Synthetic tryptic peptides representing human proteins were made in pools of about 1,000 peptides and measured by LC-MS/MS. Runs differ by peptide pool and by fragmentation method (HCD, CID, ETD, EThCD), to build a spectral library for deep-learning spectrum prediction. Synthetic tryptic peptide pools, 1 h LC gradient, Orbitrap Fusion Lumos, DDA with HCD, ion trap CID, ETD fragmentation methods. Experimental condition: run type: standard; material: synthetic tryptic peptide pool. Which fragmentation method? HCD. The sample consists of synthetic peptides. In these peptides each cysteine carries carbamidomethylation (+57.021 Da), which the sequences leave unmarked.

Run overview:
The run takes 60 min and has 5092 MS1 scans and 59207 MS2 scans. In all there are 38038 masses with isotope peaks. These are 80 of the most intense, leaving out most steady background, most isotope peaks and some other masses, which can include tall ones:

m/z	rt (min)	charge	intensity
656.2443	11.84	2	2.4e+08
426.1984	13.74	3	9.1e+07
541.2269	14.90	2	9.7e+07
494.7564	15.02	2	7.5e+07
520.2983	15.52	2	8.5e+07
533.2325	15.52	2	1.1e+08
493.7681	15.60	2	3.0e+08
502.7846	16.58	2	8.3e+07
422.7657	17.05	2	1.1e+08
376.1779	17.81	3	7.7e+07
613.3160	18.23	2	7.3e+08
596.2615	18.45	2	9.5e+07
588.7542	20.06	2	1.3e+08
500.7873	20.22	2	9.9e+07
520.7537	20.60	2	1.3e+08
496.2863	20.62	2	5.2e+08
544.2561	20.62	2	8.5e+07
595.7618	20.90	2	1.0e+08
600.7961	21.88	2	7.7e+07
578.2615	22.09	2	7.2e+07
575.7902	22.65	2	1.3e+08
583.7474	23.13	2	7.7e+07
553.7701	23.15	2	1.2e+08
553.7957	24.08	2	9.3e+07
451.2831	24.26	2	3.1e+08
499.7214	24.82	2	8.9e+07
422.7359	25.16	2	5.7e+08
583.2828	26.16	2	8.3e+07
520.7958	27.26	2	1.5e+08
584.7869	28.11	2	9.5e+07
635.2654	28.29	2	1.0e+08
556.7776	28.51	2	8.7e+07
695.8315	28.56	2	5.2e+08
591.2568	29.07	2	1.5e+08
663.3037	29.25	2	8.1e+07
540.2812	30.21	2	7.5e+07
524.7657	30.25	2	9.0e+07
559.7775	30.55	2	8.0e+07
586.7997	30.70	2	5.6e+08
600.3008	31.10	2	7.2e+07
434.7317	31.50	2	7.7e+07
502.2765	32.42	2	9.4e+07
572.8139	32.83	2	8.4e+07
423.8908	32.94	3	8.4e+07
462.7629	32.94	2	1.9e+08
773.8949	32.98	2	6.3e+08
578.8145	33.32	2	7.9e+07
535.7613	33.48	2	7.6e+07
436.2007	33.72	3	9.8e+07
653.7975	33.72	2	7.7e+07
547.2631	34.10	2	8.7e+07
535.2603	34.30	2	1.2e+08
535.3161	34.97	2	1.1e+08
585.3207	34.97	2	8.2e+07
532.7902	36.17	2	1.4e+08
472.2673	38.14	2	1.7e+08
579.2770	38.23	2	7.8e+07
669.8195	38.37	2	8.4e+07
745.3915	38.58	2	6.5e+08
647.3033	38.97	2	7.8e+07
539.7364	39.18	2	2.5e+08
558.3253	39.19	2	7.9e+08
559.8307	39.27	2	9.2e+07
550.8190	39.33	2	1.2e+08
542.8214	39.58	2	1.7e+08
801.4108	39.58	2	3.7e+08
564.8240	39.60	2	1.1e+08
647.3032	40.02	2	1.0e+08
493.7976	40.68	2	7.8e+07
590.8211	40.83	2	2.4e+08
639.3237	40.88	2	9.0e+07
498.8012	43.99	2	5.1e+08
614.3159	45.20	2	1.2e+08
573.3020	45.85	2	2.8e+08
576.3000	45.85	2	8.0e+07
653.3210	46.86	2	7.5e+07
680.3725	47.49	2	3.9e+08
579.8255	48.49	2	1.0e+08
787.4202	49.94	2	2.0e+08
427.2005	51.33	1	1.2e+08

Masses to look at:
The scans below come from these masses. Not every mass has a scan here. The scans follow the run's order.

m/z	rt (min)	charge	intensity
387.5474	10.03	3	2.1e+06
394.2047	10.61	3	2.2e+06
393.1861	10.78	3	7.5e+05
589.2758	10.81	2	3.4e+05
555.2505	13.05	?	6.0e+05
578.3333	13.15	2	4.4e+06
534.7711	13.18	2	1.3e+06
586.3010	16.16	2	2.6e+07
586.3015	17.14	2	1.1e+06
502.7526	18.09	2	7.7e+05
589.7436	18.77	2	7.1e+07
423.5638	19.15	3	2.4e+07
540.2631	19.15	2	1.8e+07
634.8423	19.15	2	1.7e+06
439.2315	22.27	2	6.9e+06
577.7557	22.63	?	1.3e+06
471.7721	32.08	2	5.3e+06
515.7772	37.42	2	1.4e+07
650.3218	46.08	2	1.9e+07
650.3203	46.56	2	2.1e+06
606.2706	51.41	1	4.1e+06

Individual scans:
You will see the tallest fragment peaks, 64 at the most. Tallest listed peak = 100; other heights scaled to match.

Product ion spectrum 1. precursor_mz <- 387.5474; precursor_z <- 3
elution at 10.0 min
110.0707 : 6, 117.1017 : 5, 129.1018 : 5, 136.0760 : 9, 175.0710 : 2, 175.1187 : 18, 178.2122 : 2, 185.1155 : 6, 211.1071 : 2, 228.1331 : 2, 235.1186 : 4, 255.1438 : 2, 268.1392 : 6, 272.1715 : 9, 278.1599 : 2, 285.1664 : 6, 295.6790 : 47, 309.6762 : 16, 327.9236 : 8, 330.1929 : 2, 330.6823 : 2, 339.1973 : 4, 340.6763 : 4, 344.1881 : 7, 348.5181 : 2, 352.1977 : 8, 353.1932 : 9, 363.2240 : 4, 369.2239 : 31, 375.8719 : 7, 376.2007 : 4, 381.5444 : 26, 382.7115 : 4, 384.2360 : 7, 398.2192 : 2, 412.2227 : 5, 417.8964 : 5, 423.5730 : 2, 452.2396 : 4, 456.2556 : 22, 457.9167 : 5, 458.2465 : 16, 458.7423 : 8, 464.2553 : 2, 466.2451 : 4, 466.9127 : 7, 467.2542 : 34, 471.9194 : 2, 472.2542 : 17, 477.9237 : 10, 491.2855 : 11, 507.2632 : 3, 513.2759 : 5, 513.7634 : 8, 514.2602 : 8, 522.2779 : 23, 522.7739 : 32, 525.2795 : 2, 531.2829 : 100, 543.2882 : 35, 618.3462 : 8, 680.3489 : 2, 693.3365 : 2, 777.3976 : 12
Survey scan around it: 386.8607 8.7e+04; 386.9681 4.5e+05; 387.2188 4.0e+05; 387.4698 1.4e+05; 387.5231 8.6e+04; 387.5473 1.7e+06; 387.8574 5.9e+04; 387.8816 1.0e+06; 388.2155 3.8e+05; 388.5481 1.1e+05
Explained peaks: [(175.12, "y1"), (272.17, "y2"), (369.22, "y3"), (185.12, "y3++"), (456.26, "y4"), (543.29, "y5"), (680.35, "y6"), (340.68, "y6++"), (777.40, "y7"), (467.25, "y8++"), (531.28, "y9++"), (228.13, "b2"), (384.24, "b3"), (618.35, "b5"), (309.68, "b5++"), (353.19, "b6++"), (255.14, "y2-NH3"), (352.20, "y3-NH3"), (525.28, "y5-H2O"), (458.25, "y8-H2O++"), (458.74, "y8-NH3++"), (522.28, "y9-H2O++"), (522.77, "y9-NH3++"), (211.11, "b2-NH3"), (344.19, "b6-H2O++"), (381.54, "p-H2O+++"), (175.07, "int SS"), (235.12, "int PH"), (285.17, "int QR"), (110.07, "immonium H")]
Best hit: VQRPHSSPPR
Confidence in the match: 99%

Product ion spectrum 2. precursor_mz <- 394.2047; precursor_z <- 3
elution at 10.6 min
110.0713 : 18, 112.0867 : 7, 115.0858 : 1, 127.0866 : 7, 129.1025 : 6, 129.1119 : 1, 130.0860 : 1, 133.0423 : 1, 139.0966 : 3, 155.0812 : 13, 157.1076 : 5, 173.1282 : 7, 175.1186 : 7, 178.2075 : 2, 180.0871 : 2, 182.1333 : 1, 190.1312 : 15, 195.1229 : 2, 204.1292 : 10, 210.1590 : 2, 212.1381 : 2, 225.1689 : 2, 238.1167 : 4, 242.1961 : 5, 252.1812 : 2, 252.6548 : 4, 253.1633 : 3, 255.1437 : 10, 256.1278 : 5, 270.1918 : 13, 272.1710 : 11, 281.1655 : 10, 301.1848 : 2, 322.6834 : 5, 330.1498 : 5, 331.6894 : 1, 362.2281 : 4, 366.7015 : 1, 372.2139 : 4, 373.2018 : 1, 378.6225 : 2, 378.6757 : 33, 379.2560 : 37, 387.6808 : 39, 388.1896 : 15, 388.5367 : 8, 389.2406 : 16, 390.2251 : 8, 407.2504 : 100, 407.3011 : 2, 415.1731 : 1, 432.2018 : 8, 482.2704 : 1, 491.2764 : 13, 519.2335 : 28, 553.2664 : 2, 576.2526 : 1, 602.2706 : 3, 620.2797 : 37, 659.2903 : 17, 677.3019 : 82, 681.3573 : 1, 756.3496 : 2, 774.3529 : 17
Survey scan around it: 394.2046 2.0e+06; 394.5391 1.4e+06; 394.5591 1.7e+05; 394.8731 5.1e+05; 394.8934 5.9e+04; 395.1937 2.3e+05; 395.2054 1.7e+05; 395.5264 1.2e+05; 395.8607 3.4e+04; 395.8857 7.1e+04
Explained peaks: [(175.12, "y1"), (272.17, "y2"), (432.20, "y3"), (519.23, "y4"), (620.28, "y5"), (677.30, "y6"), (774.35, "y7"), (387.68, "y7++"), (270.19, "b2"), (407.25, "b3"), (204.13, "b3++"), (252.65, "b4++"), (281.17, "b5++"), (331.69, "b6++"), (157.11, "y1-H2O"), (255.14, "y2-NH3"), (415.17, "y3-NH3"), (602.27, "y5-H2O"), (659.29, "y6-H2O"), (330.15, "y6-H2O++"), (756.35, "y7-H2O"), (378.68, "y7-H2O++"), (252.18, "b2-H2O"), (253.16, "b2-NH3"), (127.09, "b2-NH3++"), (389.24, "b3-H2O"), (390.23, "b3-NH3"), (195.12, "b3-H2O++"), (322.68, "b6-H2O++"), (129.11, "a1"), (242.20, "a2"), (379.26, "a3"), (155.08, "int PG"), (238.12, "int PGT-H2O"), (256.13, "int PGT"), (110.07, "immonium H"), (112.09, "immonium R-NH3"), (133.04, "immonium C(cam)"), (388.19, "y7++ isotope")]
Best hit: RLHPGTSCPR
Confidence in the match: 99%

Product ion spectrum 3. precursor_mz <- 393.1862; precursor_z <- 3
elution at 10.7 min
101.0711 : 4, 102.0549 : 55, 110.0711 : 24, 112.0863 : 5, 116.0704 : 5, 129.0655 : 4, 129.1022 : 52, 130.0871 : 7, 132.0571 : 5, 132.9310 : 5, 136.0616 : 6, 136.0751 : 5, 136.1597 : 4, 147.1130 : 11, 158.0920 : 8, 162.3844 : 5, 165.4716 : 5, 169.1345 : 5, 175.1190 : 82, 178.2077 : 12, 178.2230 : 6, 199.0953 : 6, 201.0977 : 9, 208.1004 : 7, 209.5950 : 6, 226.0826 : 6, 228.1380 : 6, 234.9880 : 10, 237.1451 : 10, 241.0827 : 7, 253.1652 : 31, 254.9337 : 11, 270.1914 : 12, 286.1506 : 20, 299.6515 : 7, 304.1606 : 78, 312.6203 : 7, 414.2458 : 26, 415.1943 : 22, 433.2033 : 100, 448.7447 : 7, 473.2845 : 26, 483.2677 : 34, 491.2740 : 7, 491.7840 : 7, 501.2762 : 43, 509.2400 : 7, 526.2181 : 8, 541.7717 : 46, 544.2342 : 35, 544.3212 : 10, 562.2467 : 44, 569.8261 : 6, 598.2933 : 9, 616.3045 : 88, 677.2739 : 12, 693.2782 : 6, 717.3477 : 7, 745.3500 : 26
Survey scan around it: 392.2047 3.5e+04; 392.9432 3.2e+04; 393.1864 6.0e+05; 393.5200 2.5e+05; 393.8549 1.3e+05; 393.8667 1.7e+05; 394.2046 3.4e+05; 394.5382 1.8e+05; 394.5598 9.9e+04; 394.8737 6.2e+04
Explained peaks: [(175.12, "y1"), (304.16, "y2"), (433.20, "y3"), (562.25, "y4"), (677.27, "y5"), (270.19, "b2"), (414.25, "b4"), (501.28, "b5"), (616.30, "b6"), (745.35, "b7"), (158.09, "y1-NH3"), (286.15, "y2-H2O"), (415.19, "y3-H2O"), (208.10, "y3-H2O++"), (544.23, "y4-H2O"), (253.17, "b2-NH3"), (483.27, "b5-H2O"), (598.29, "b6-H2O"), (299.65, "b6-H2O++"), (473.28, "a5"), (717.35, "a7"), (102.05, "immonium E"), (112.09, "immonium R-NH3")]
Best hit: LRSGSDEEER
Confidence in the match: 99%

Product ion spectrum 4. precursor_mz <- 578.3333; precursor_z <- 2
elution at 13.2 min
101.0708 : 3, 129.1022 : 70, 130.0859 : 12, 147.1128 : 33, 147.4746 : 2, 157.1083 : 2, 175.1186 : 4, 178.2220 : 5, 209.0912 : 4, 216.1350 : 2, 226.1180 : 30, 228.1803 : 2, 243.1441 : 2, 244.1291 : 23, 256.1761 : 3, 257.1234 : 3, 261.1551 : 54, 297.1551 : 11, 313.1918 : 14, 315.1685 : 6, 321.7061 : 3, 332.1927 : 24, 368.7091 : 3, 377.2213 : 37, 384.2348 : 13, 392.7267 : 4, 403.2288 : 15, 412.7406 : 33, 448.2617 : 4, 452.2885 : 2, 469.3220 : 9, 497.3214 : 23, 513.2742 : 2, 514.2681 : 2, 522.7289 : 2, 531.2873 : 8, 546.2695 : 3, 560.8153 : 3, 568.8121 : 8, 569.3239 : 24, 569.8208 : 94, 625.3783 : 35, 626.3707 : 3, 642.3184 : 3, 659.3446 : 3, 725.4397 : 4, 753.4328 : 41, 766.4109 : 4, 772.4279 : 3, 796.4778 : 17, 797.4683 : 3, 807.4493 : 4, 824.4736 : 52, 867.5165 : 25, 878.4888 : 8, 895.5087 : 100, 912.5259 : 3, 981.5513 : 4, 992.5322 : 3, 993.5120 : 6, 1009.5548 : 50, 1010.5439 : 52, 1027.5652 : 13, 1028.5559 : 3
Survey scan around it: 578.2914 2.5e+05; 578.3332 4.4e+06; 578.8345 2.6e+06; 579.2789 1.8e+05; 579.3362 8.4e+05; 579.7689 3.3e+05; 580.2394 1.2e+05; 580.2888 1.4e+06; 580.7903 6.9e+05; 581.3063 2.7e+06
Explained peaks: [(147.11, "y1"), (261.16, "y2"), (332.19, "y3"), (403.23, "y4"), (531.29, "y5"), (659.34, "y6"), (772.43, "y7"), (256.18, "b2"), (384.23, "b3"), (497.32, "b4"), (625.38, "b5"), (313.19, "b5++"), (753.43, "b6"), (377.22, "b6++"), (824.47, "b7"), (412.74, "b7++"), (895.51, "b8"), (448.26, "b8++"), (1009.55, "b9"), (129.10, "y1-H2O"), (130.09, "y1-NH3"), (243.14, "y2-H2O"), (244.13, "y2-NH3"), (315.17, "y3-NH3"), (642.32, "y6-NH3"), (368.71, "b6-NH3++"), (807.45, "b7-NH3"), (878.49, "b8-NH3"), (992.53, "b9-NH3"), (228.18, "a2"), (469.32, "a4"), (725.44, "a6"), (796.48, "a7"), (867.52, "a8"), (981.55, "a9"), (569.32, "p-H2O++"), (569.82, "p-NH3++"), (257.12, "int QQ"), (101.07, "immonium Q"), (626.37, "b5 isotope"), (797.47, "a7 isotope"), (1010.54, "b9 isotope")]
Best hit: RVQIQQAANK
Confidence in the match: 99%

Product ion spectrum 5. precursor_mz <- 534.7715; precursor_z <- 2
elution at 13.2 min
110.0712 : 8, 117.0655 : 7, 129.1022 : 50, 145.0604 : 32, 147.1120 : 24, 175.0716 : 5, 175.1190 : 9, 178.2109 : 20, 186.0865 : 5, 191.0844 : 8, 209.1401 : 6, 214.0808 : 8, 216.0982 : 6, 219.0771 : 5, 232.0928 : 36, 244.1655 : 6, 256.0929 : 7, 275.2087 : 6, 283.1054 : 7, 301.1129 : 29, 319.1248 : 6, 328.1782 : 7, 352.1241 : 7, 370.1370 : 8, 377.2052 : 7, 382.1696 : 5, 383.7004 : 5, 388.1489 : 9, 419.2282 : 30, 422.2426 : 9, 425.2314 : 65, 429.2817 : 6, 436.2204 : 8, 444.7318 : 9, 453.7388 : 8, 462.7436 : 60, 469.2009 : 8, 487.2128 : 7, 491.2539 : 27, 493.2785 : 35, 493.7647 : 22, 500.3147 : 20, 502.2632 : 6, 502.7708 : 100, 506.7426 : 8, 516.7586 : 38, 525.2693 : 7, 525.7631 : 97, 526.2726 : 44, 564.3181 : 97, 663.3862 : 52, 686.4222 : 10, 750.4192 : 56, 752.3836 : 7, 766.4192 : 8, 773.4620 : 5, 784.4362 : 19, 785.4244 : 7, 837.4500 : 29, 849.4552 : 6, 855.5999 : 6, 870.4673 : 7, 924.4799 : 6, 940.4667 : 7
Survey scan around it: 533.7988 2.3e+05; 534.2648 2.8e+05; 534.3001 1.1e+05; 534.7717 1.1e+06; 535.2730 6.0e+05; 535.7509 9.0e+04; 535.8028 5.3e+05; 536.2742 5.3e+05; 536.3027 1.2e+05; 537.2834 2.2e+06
Explained peaks: [(147.11, "y1"), (275.21, "y2"), (422.24, "y3"), (493.28, "y4"), (564.32, "y5"), (663.39, "y6"), (750.42, "y7"), (837.45, "y8"), (419.23, "y8++"), (924.48, "y9"), (462.74, "y9++"), (491.25, "y10++"), (145.06, "b2"), (232.09, "b3"), (319.12, "b4"), (129.10, "y1-H2O"), (429.28, "y4-CH4SO"), (500.31, "y5-CH4SO"), (686.42, "y7-CH4SO"), (773.46, "y8-CH4SO"), (453.74, "y9-H2O++"), (214.08, "b3-H2O"), (301.11, "b4-H2O"), (388.15, "b5-H2O"), (487.21, "b6-H2O"), (117.07, "a2"), (502.77, "p-CH4SO++"), (525.76, "p-H2O++"), (175.07, "int SS"), (191.08, "int AM(ox)-CO"), (219.08, "int AM(ox)"), (526.27, "p-H2O++ isotope")]
Best hit: SGSSSVAAM(ox)KK
Confidence in the match: 99%

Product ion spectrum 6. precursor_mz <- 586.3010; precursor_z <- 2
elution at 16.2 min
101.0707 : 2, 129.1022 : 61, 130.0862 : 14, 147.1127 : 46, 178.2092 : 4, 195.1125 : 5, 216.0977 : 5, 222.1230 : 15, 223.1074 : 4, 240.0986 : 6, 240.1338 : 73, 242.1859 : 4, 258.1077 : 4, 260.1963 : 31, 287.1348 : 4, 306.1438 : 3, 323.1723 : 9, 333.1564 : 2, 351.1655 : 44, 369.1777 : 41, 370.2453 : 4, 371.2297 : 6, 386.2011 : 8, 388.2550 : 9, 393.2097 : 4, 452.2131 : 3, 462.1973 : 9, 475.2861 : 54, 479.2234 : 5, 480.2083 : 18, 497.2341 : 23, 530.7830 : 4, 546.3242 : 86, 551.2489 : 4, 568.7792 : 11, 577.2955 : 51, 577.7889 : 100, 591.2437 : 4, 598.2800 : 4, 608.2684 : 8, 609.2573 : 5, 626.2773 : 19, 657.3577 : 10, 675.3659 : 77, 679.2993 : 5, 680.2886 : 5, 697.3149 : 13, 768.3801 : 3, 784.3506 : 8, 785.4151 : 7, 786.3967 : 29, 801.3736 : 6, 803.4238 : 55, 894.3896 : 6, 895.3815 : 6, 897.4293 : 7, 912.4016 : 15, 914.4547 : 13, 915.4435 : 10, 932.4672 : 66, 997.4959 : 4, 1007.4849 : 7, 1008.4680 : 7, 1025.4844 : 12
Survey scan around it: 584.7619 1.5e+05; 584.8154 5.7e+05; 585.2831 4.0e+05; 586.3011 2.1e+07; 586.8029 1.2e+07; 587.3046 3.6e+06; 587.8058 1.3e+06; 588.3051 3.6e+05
Explained peaks: [(147.11, "y1"), (260.20, "y2"), (388.26, "y3"), (475.29, "y4"), (546.32, "y5"), (675.37, "y6"), (803.42, "y7"), (932.47, "y8"), (530.78, "y9++"), (240.13, "b2"), (369.18, "b3"), (497.23, "b4"), (626.28, "b5"), (697.31, "b6"), (784.35, "b7"), (912.40, "b8"), (1025.48, "b9"), (129.10, "y1-H2O"), (130.09, "y1-NH3"), (242.19, "y2-H2O"), (370.25, "y3-H2O"), (371.23, "y3-NH3"), (657.36, "y6-H2O"), (785.42, "y7-H2O"), (786.40, "y7-NH3"), (393.21, "y7-H2O++"), (914.45, "y8-H2O"), (915.44, "y8-NH3"), (222.12, "b2-H2O"), (223.11, "b2-NH3"), (351.17, "b3-H2O"), (479.22, "b4-H2O"), (480.21, "b4-NH3"), (608.27, "b5-H2O"), (679.30, "b6-H2O"), (680.29, "b6-NH3"), (894.39, "b8-H2O"), (895.38, "b8-NH3"), (1007.48, "b9-H2O"), (1008.47, "b9-NH3"), (598.28, "a5"), (997.50, "a9"), (577.30, "p-H2O++"), (577.79, "p-NH3++"), (216.10, "int SQ"), (240.10, "int EQ-H2O"), (258.11, "int EQ"), (287.13, "int ASQ"), (386.20, "int KEQ"), (101.07, "immonium Q")]
Best hit: (pyro)-QKEQEASQLK
Confidence in the match: 99%

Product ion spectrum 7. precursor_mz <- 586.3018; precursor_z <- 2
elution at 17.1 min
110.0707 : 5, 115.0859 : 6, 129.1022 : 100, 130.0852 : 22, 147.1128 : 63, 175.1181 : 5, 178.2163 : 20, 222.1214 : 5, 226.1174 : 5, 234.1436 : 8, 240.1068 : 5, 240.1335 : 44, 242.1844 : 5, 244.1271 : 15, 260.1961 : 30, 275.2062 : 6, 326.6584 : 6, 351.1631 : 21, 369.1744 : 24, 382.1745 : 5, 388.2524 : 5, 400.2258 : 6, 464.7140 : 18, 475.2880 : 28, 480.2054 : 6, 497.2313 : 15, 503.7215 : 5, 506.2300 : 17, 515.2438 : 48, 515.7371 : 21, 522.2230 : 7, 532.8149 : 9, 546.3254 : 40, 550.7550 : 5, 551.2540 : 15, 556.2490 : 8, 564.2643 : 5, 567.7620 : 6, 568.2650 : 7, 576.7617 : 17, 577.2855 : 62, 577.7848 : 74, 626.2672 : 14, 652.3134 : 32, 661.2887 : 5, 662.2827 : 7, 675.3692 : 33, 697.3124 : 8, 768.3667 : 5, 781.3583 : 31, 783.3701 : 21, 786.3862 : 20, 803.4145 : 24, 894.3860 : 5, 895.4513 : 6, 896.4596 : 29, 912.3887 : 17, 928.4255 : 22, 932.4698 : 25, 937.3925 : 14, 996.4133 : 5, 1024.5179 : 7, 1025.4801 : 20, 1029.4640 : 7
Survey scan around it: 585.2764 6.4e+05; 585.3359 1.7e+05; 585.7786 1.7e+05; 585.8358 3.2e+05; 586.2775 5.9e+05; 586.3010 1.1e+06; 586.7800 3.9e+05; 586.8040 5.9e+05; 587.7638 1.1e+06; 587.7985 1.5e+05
The same precursor as scan 6. The peaks in common include scan 6's y1, y2, y3, y4, y5, y6, y7 and y8.
Explained peaks: [(147.11, "y1"), (260.20, "y2"), (388.25, "y3"), (475.29, "y4"), (546.33, "y5"), (675.37, "y6"), (803.41, "y7"), (932.47, "y8"), (240.13, "b2"), (369.17, "b3"), (497.23, "b4"), (626.27, "b5"), (697.31, "b6"), (912.39, "b8"), (1025.48, "b9"), (129.10, "y1-H2O"), (130.09, "y1-NH3"), (242.18, "y2-H2O"), (786.39, "y7-NH3"), (222.12, "b2-H2O"), (351.16, "b3-H2O"), (480.21, "b4-NH3"), (894.39, "b8-H2O"), (577.29, "p-H2O++"), (577.78, "p-NH3++"), (515.24, "int KEQE")]
Best hit: (pyro)-QKEQEASQLK
Confidence in the match: 99%

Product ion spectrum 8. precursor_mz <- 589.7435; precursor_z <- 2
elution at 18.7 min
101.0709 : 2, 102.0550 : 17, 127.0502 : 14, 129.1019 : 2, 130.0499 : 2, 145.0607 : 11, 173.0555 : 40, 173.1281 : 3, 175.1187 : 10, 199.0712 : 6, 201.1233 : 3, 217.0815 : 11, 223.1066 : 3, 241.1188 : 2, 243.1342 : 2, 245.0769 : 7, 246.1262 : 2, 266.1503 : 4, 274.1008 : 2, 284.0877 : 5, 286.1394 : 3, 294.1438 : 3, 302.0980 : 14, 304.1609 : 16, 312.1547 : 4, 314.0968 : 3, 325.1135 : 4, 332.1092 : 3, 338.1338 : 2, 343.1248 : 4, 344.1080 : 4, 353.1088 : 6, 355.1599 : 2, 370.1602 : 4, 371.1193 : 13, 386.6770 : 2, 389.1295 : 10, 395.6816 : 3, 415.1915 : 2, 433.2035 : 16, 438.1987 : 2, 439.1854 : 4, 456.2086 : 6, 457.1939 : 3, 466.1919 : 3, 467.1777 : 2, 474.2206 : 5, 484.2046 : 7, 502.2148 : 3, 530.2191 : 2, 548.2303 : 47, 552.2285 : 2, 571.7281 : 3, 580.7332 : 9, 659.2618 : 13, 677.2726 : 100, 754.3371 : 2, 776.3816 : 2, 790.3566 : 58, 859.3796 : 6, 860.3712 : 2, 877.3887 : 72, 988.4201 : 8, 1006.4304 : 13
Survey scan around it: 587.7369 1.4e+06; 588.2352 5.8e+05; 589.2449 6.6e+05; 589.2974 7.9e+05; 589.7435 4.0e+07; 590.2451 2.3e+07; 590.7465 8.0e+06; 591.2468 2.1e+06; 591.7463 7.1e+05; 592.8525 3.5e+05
Explained peaks: [(175.12, "y1"), (304.16, "y2"), (433.20, "y3"), (548.23, "y4"), (677.27, "y5"), (790.36, "y6"), (395.68, "y6++"), (877.39, "y7"), (1006.43, "y8"), (173.06, "b2"), (302.10, "b3"), (389.13, "b4"), (502.21, "b5"), (415.19, "y3-H2O"), (530.22, "y4-H2O"), (659.26, "y5-H2O"), (386.68, "y6-H2O++"), (859.38, "y7-H2O"), (988.42, "y8-H2O"), (552.23, "y9-H2O++"), (284.09, "b3-H2O"), (371.12, "b4-H2O"), (484.20, "b5-H2O"), (145.06, "a2"), (274.10, "a3"), (474.22, "a5"), (580.73, "p-H2O++"), (173.13, "int SL-CO"), (199.07, "int ES-H2O"), (201.12, "int SL"), (217.08, "int ES"), (243.13, "int LE"), (245.08, "int DE"), (314.10, "int DES-H2O"), (332.11, "int DES"), (102.06, "immonium E"), (860.37, "y7-H2O isotope")]
Best hit: GDESLEDEER
Confidence in the match: 99%

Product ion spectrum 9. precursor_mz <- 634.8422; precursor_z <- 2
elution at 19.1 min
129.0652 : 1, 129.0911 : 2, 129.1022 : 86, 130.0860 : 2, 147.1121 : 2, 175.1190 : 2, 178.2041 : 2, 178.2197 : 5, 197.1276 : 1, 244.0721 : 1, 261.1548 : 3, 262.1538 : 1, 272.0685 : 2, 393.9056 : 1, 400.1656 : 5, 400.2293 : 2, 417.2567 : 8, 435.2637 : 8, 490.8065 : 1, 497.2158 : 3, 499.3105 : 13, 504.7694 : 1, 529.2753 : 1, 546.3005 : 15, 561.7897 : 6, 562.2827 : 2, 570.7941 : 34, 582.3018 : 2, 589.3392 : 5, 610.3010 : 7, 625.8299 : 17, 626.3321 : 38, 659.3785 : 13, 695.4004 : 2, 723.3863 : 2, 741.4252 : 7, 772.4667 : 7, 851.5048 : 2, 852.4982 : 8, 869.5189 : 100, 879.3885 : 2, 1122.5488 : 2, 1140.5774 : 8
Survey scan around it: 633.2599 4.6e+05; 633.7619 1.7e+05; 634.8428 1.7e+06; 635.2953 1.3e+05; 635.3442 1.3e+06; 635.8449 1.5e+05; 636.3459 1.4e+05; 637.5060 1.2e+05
Explained peaks: [(147.11, "y1"), (261.15, "y2"), (417.26, "y3"), (546.30, "y4"), (659.38, "y5"), (772.47, "y6"), (869.52, "y7"), (435.26, "y7++"), (499.31, "y8++"), (272.07, "b2"), (400.17, "b3"), (497.22, "b4"), (610.30, "b5"), (723.39, "b6"), (504.77, "b8++"), (561.79, "b9++"), (129.10, "y1-H2O"), (130.09, "y1-NH3"), (400.23, "y3-NH3"), (529.28, "y4-NH3"), (851.50, "y7-H2O"), (852.50, "y7-NH3"), (244.07, "a2"), (582.30, "a5"), (695.40, "a6"), (625.83, "p-H2O++"), (626.33, "p-NH3++"), (562.28, "b9++ isotope")]
Best hit: (pyro)-QCKPLLERNK
Confidence in the match: 99%

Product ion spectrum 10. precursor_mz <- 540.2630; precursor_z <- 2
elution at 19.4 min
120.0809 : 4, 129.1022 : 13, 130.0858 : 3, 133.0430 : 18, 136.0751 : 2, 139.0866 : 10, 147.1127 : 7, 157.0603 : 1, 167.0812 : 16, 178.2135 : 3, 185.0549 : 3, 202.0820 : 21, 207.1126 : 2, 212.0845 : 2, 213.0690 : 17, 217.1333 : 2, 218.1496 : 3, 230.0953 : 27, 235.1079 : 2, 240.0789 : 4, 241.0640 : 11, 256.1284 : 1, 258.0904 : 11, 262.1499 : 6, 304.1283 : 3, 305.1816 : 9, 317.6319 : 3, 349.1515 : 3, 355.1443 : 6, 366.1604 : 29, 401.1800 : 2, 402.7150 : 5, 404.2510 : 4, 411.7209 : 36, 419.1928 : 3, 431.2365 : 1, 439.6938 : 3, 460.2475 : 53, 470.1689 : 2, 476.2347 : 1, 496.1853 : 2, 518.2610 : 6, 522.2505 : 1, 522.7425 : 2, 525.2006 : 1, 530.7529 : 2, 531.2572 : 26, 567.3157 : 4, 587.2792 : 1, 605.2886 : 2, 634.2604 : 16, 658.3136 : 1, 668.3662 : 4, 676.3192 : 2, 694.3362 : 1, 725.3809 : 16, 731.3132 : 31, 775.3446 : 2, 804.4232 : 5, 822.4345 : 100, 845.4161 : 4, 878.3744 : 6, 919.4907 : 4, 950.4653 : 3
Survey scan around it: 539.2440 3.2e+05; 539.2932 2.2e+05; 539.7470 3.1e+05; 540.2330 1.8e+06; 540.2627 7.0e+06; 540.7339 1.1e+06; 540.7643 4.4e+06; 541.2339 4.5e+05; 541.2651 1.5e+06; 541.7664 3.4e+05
Explained peaks: [(147.11, "y1"), (218.15, "y2"), (305.18, "y3"), (404.25, "y4"), (567.32, "y5"), (668.37, "y6"), (725.38, "y7"), (822.43, "y8"), (411.72, "y8++"), (919.49, "y9"), (460.25, "y9++"), (258.09, "b2"), (355.14, "b3"), (775.34, "b7"), (129.10, "y1-H2O"), (130.09, "y1-NH3"), (804.42, "y8-H2O"), (402.72, "y8-H2O++"), (240.08, "b2-H2O"), (133.04, "a1"), (230.10, "a2"), (531.26, "p-H2O++"), (256.13, "int PGT"), (419.19, "int PGTY"), (518.26, "int PGTYV"), (605.29, "int PGTYVS"), (136.08, "immonium Y")]
Best hit: CPPGTYVSAK
Confidence in the match: 99%

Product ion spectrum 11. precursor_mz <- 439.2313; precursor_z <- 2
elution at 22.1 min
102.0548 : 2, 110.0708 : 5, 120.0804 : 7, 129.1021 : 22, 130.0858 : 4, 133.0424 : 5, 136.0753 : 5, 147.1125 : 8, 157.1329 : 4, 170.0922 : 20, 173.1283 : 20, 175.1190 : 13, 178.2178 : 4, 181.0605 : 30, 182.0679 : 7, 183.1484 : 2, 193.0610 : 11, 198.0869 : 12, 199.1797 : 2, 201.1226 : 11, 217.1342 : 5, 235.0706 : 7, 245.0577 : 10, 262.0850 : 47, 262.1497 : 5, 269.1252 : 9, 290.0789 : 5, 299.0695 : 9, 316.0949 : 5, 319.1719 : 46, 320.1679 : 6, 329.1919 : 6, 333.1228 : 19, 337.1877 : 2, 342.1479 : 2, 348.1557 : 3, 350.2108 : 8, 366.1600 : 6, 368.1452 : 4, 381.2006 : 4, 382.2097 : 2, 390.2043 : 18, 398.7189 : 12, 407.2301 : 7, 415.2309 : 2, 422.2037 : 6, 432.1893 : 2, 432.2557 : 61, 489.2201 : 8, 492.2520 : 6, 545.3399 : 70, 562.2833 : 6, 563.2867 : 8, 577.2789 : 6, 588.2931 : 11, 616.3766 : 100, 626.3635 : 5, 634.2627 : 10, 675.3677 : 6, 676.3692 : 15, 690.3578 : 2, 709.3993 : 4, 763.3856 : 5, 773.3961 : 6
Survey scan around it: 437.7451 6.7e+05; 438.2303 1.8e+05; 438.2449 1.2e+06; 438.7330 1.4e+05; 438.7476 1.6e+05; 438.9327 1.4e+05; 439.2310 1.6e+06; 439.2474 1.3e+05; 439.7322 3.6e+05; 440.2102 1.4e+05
Explained peaks: [(175.12, "y1"), (262.15, "y2"), (319.17, "y3"), (432.26, "y4"), (545.34, "y5"), (616.38, "y6"), (382.21, "y7++"), (262.09, "b2"), (333.12, "b3"), (415.23, "y4-NH3"), (350.21, "y7-CH4SO++"), (198.09, "b2-CH4SO"), (245.06, "b2-NH3"), (269.13, "b3-CH4SO"), (316.09, "b3-NH3"), (407.23, "p-CH4SO++")]
Best hit: NM(ox)ALLGSR
Confidence in the match: 99%

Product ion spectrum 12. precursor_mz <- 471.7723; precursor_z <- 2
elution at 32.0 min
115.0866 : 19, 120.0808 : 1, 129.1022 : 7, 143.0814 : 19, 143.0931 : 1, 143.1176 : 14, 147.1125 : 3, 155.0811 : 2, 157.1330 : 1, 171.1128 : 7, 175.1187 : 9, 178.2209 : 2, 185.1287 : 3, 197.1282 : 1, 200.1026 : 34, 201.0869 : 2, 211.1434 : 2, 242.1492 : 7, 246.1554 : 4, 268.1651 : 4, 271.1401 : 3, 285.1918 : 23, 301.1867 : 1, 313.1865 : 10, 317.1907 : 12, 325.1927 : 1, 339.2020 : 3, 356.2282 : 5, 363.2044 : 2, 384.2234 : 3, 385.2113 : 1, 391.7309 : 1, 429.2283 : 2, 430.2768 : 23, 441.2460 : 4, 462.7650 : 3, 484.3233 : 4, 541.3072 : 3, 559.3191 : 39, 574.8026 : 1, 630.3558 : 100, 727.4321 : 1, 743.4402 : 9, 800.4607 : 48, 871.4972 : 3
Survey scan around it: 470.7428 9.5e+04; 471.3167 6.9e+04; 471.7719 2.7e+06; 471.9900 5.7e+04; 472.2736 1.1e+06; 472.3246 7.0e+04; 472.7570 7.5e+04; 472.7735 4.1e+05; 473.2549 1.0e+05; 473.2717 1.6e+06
Explained peaks: [(175.12, "y1"), (246.16, "y2"), (317.19, "y3"), (430.28, "y4"), (559.32, "y5"), (630.36, "y6"), (743.44, "y7"), (800.46, "y8"), (871.50, "y9"), (143.08, "b2"), (200.10, "b3"), (313.19, "b4"), (384.22, "b5"), (541.31, "y5-H2O"), (391.73, "y8-H2O++"), (115.09, "a2"), (285.19, "a4"), (356.23, "a5"), (462.77, "p-H2O++"), (143.12, "int GL-CO"), (157.13, "int LA-CO"), (171.11, "int GL"), (185.13, "int LA"), (201.09, "int AE"), (242.15, "int AGL"), (385.21, "int AELA")]
Best hit: AAGLAELAAR
Confidence in the match: 99%

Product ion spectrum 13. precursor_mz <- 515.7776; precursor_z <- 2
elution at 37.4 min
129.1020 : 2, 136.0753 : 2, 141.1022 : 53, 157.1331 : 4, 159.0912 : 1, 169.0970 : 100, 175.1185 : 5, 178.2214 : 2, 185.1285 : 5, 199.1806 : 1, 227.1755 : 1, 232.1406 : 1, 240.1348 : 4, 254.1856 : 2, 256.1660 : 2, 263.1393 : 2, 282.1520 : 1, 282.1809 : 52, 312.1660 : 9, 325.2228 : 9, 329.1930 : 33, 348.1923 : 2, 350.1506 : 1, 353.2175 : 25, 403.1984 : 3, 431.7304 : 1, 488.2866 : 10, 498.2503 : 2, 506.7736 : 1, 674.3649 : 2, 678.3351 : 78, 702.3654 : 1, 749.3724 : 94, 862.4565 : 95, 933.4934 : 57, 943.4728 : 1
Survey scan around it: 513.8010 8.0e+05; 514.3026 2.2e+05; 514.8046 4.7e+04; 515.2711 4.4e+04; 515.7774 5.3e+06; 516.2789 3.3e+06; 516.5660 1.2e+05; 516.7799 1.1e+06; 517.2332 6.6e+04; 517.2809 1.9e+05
Explained peaks: [(175.12, "y1"), (232.14, "y2"), (329.19, "y3"), (678.34, "y5"), (749.37, "y6"), (862.46, "y7"), (431.73, "y7++"), (933.49, "y8"), (169.10, "b2"), (282.18, "b3"), (353.22, "b4"), (702.37, "b6"), (312.17, "y3-NH3"), (498.25, "y4-NH3"), (141.10, "a2"), (254.19, "a3"), (325.22, "a4"), (674.36, "a6"), (506.77, "p-H2O++"), (157.13, "int AL-CO"), (185.13, "int AL"), (256.17, "int ALA"), (348.19, "int LAY"), (350.15, "int YW"), (136.08, "immonium Y"), (159.09, "immonium W")]
Best hit: PALAYWPGR
Confidence in the match: 99%

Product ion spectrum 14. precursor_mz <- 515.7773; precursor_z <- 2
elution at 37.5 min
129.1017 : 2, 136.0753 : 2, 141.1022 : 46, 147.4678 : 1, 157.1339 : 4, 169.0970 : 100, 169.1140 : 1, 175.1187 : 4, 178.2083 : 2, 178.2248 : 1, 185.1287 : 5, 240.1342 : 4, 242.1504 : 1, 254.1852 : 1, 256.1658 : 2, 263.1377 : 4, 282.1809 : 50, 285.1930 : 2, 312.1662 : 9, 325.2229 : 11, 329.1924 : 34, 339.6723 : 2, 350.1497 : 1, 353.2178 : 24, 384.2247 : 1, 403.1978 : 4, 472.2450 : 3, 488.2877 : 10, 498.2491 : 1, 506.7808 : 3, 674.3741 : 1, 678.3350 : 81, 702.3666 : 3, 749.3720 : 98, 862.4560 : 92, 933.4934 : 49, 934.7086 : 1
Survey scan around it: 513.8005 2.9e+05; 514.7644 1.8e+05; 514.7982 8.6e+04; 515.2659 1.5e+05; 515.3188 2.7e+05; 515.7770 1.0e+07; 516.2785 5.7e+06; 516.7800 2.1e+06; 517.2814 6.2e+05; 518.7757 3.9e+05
Same precursor as scan 13 and at about the same time. The peaks in common include scan 13's b4, b6, y1, y3, y5, y6, y7 and y8.
Explained peaks: [(175.12, "y1"), (329.19, "y3"), (678.34, "y5"), (339.67, "y5++"), (749.37, "y6"), (862.46, "y7"), (933.49, "y8"), (169.10, "b2"), (282.18, "b3"), (353.22, "b4"), (702.37, "b6"), (312.17, "y3-NH3"), (498.25, "y4-NH3"), (141.10, "a2"), (254.19, "a3"), (325.22, "a4"), (674.37, "a6"), (157.13, "int AL-CO"), (185.13, "int AL"), (256.17, "int ALA"), (350.15, "int YW"), (136.08, "immonium Y")]
Best hit: PALAYWPGR
Confidence in the match: 99%

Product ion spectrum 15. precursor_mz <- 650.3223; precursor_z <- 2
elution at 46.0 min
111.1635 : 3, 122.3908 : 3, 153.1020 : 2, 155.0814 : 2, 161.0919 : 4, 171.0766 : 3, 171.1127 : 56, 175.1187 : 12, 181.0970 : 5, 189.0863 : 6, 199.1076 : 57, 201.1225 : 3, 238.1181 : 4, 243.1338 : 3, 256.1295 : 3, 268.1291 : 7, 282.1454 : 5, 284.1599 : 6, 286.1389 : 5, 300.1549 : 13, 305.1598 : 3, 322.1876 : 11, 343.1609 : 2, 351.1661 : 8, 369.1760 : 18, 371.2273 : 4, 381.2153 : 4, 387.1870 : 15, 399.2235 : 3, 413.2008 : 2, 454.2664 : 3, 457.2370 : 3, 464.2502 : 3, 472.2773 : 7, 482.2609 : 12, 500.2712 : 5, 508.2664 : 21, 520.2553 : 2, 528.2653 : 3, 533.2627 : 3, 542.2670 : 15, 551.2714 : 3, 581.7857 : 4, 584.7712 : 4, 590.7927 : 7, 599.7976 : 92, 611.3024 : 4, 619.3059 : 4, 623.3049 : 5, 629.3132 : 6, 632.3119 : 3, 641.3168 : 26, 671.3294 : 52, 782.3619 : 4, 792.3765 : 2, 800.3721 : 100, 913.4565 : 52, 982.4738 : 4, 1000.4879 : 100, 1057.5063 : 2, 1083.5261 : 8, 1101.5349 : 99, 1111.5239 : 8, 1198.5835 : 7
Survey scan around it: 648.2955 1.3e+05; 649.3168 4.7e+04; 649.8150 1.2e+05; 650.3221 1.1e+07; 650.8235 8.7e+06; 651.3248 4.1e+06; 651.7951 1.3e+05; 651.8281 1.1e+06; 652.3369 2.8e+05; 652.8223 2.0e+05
Explained peaks: [(175.12, "y1"), (322.19, "y2"), (508.27, "y3"), (671.33, "y4"), (800.37, "y5"), (913.46, "y6"), (1000.49, "y7"), (1101.53, "y8"), (551.27, "y8++"), (1198.58, "y9"), (599.80, "y9++"), (199.11, "b2"), (300.15, "b3"), (387.19, "b4"), (500.27, "b5"), (629.31, "b6"), (792.38, "b7"), (305.16, "y2-NH3"), (782.36, "y5-H2O"), (982.47, "y7-H2O"), (1083.53, "y8-H2O"), (542.27, "y8-H2O++"), (590.79, "y9-H2O++"), (181.10, "b2-H2O"), (282.15, "b3-H2O"), (369.18, "b4-H2O"), (482.26, "b5-H2O"), (611.30, "b6-H2O"), (171.11, "a2"), (472.28, "a5"), (641.32, "p-H2O++"), (161.09, "int TS-CO"), (171.08, "int TS-H2O"), (189.09, "int TS"), (201.12, "int SI"), (243.13, "int IE"), (268.13, "int PTS-H2O"), (286.14, "int PTS"), (399.22, "int PTSI"), (528.27, "int PTSIE")]
Best hit: TPTSIEYWFR
Confidence in the match: 99%

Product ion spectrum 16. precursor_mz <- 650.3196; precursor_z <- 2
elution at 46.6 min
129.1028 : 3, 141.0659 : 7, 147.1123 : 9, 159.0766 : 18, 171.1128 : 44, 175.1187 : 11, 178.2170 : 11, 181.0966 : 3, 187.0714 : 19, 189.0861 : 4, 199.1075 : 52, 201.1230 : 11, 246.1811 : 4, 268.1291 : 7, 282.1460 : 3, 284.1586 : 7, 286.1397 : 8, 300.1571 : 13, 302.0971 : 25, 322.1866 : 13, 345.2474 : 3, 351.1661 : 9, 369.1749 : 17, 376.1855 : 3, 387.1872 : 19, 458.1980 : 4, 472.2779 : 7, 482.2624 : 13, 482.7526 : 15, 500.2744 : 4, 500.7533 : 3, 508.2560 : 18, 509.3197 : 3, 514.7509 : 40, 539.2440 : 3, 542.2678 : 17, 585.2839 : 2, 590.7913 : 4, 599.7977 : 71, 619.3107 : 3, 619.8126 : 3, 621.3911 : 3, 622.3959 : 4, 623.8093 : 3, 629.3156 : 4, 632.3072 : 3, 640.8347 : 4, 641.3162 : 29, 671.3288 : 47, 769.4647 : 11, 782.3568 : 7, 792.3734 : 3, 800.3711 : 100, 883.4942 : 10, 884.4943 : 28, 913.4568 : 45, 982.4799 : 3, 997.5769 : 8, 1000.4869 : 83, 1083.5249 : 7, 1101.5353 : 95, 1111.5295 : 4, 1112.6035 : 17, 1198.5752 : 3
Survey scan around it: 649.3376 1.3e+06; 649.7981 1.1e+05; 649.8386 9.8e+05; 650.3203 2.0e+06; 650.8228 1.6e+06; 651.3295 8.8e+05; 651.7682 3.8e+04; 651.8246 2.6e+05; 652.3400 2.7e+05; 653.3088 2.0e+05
Same precursor as scan 15. Shared peaks include scan 15's y1, y2, y4, y5, y6, y7, y8 and y9++.
Explained peaks: [(175.12, "y1"), (322.19, "y2"), (671.33, "y4"), (800.37, "y5"), (913.46, "y6"), (1000.49, "y7"), (1101.54, "y8"), (599.80, "y9++"), (199.11, "b2"), (300.16, "b3"), (387.19, "b4"), (500.27, "b5"), (629.32, "b6"), (792.37, "b7"), (782.36, "y5-H2O"), (982.48, "y7-H2O"), (1083.52, "y8-H2O"), (542.27, "y8-H2O++"), (590.79, "y9-H2O++"), (181.10, "b2-H2O"), (282.15, "b3-H2O"), (369.17, "b4-H2O"), (482.26, "b5-H2O"), (171.11, "a2"), (472.28, "a5"), (641.32, "p-H2O++"), (189.09, "int TS"), (201.12, "int SI"), (268.13, "int PTS-H2O"), (286.14, "int PTS")]
Best hit: TPTSIEYWFR
Confidence in the match: 99%

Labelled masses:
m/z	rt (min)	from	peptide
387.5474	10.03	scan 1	VQRPHSSPPR
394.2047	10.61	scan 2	RLHPGTSCPR
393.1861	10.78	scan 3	LRSGSDEEER
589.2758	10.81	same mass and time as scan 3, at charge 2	LRSGSDEEER
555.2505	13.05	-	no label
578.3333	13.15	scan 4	RVQIQQAANK
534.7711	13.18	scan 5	SGSSSVAAM(ox)KK
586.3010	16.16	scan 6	(pyro)-QKEQEASQLK
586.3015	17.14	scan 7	(pyro)-QKEQEASQLK
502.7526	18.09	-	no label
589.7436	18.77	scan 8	GDESLEDEER
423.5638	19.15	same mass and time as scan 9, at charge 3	(pyro)-QCKPLLERNK
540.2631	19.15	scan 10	CPPGTYVSAK
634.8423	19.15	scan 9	(pyro)-QCKPLLERNK
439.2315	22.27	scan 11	NM(ox)ALLGSR
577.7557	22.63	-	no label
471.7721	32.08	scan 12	AAGLAELAAR
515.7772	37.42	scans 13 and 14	PALAYWPGR
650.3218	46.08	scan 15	TPTSIEYWFR
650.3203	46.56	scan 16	TPTSIEYWFR
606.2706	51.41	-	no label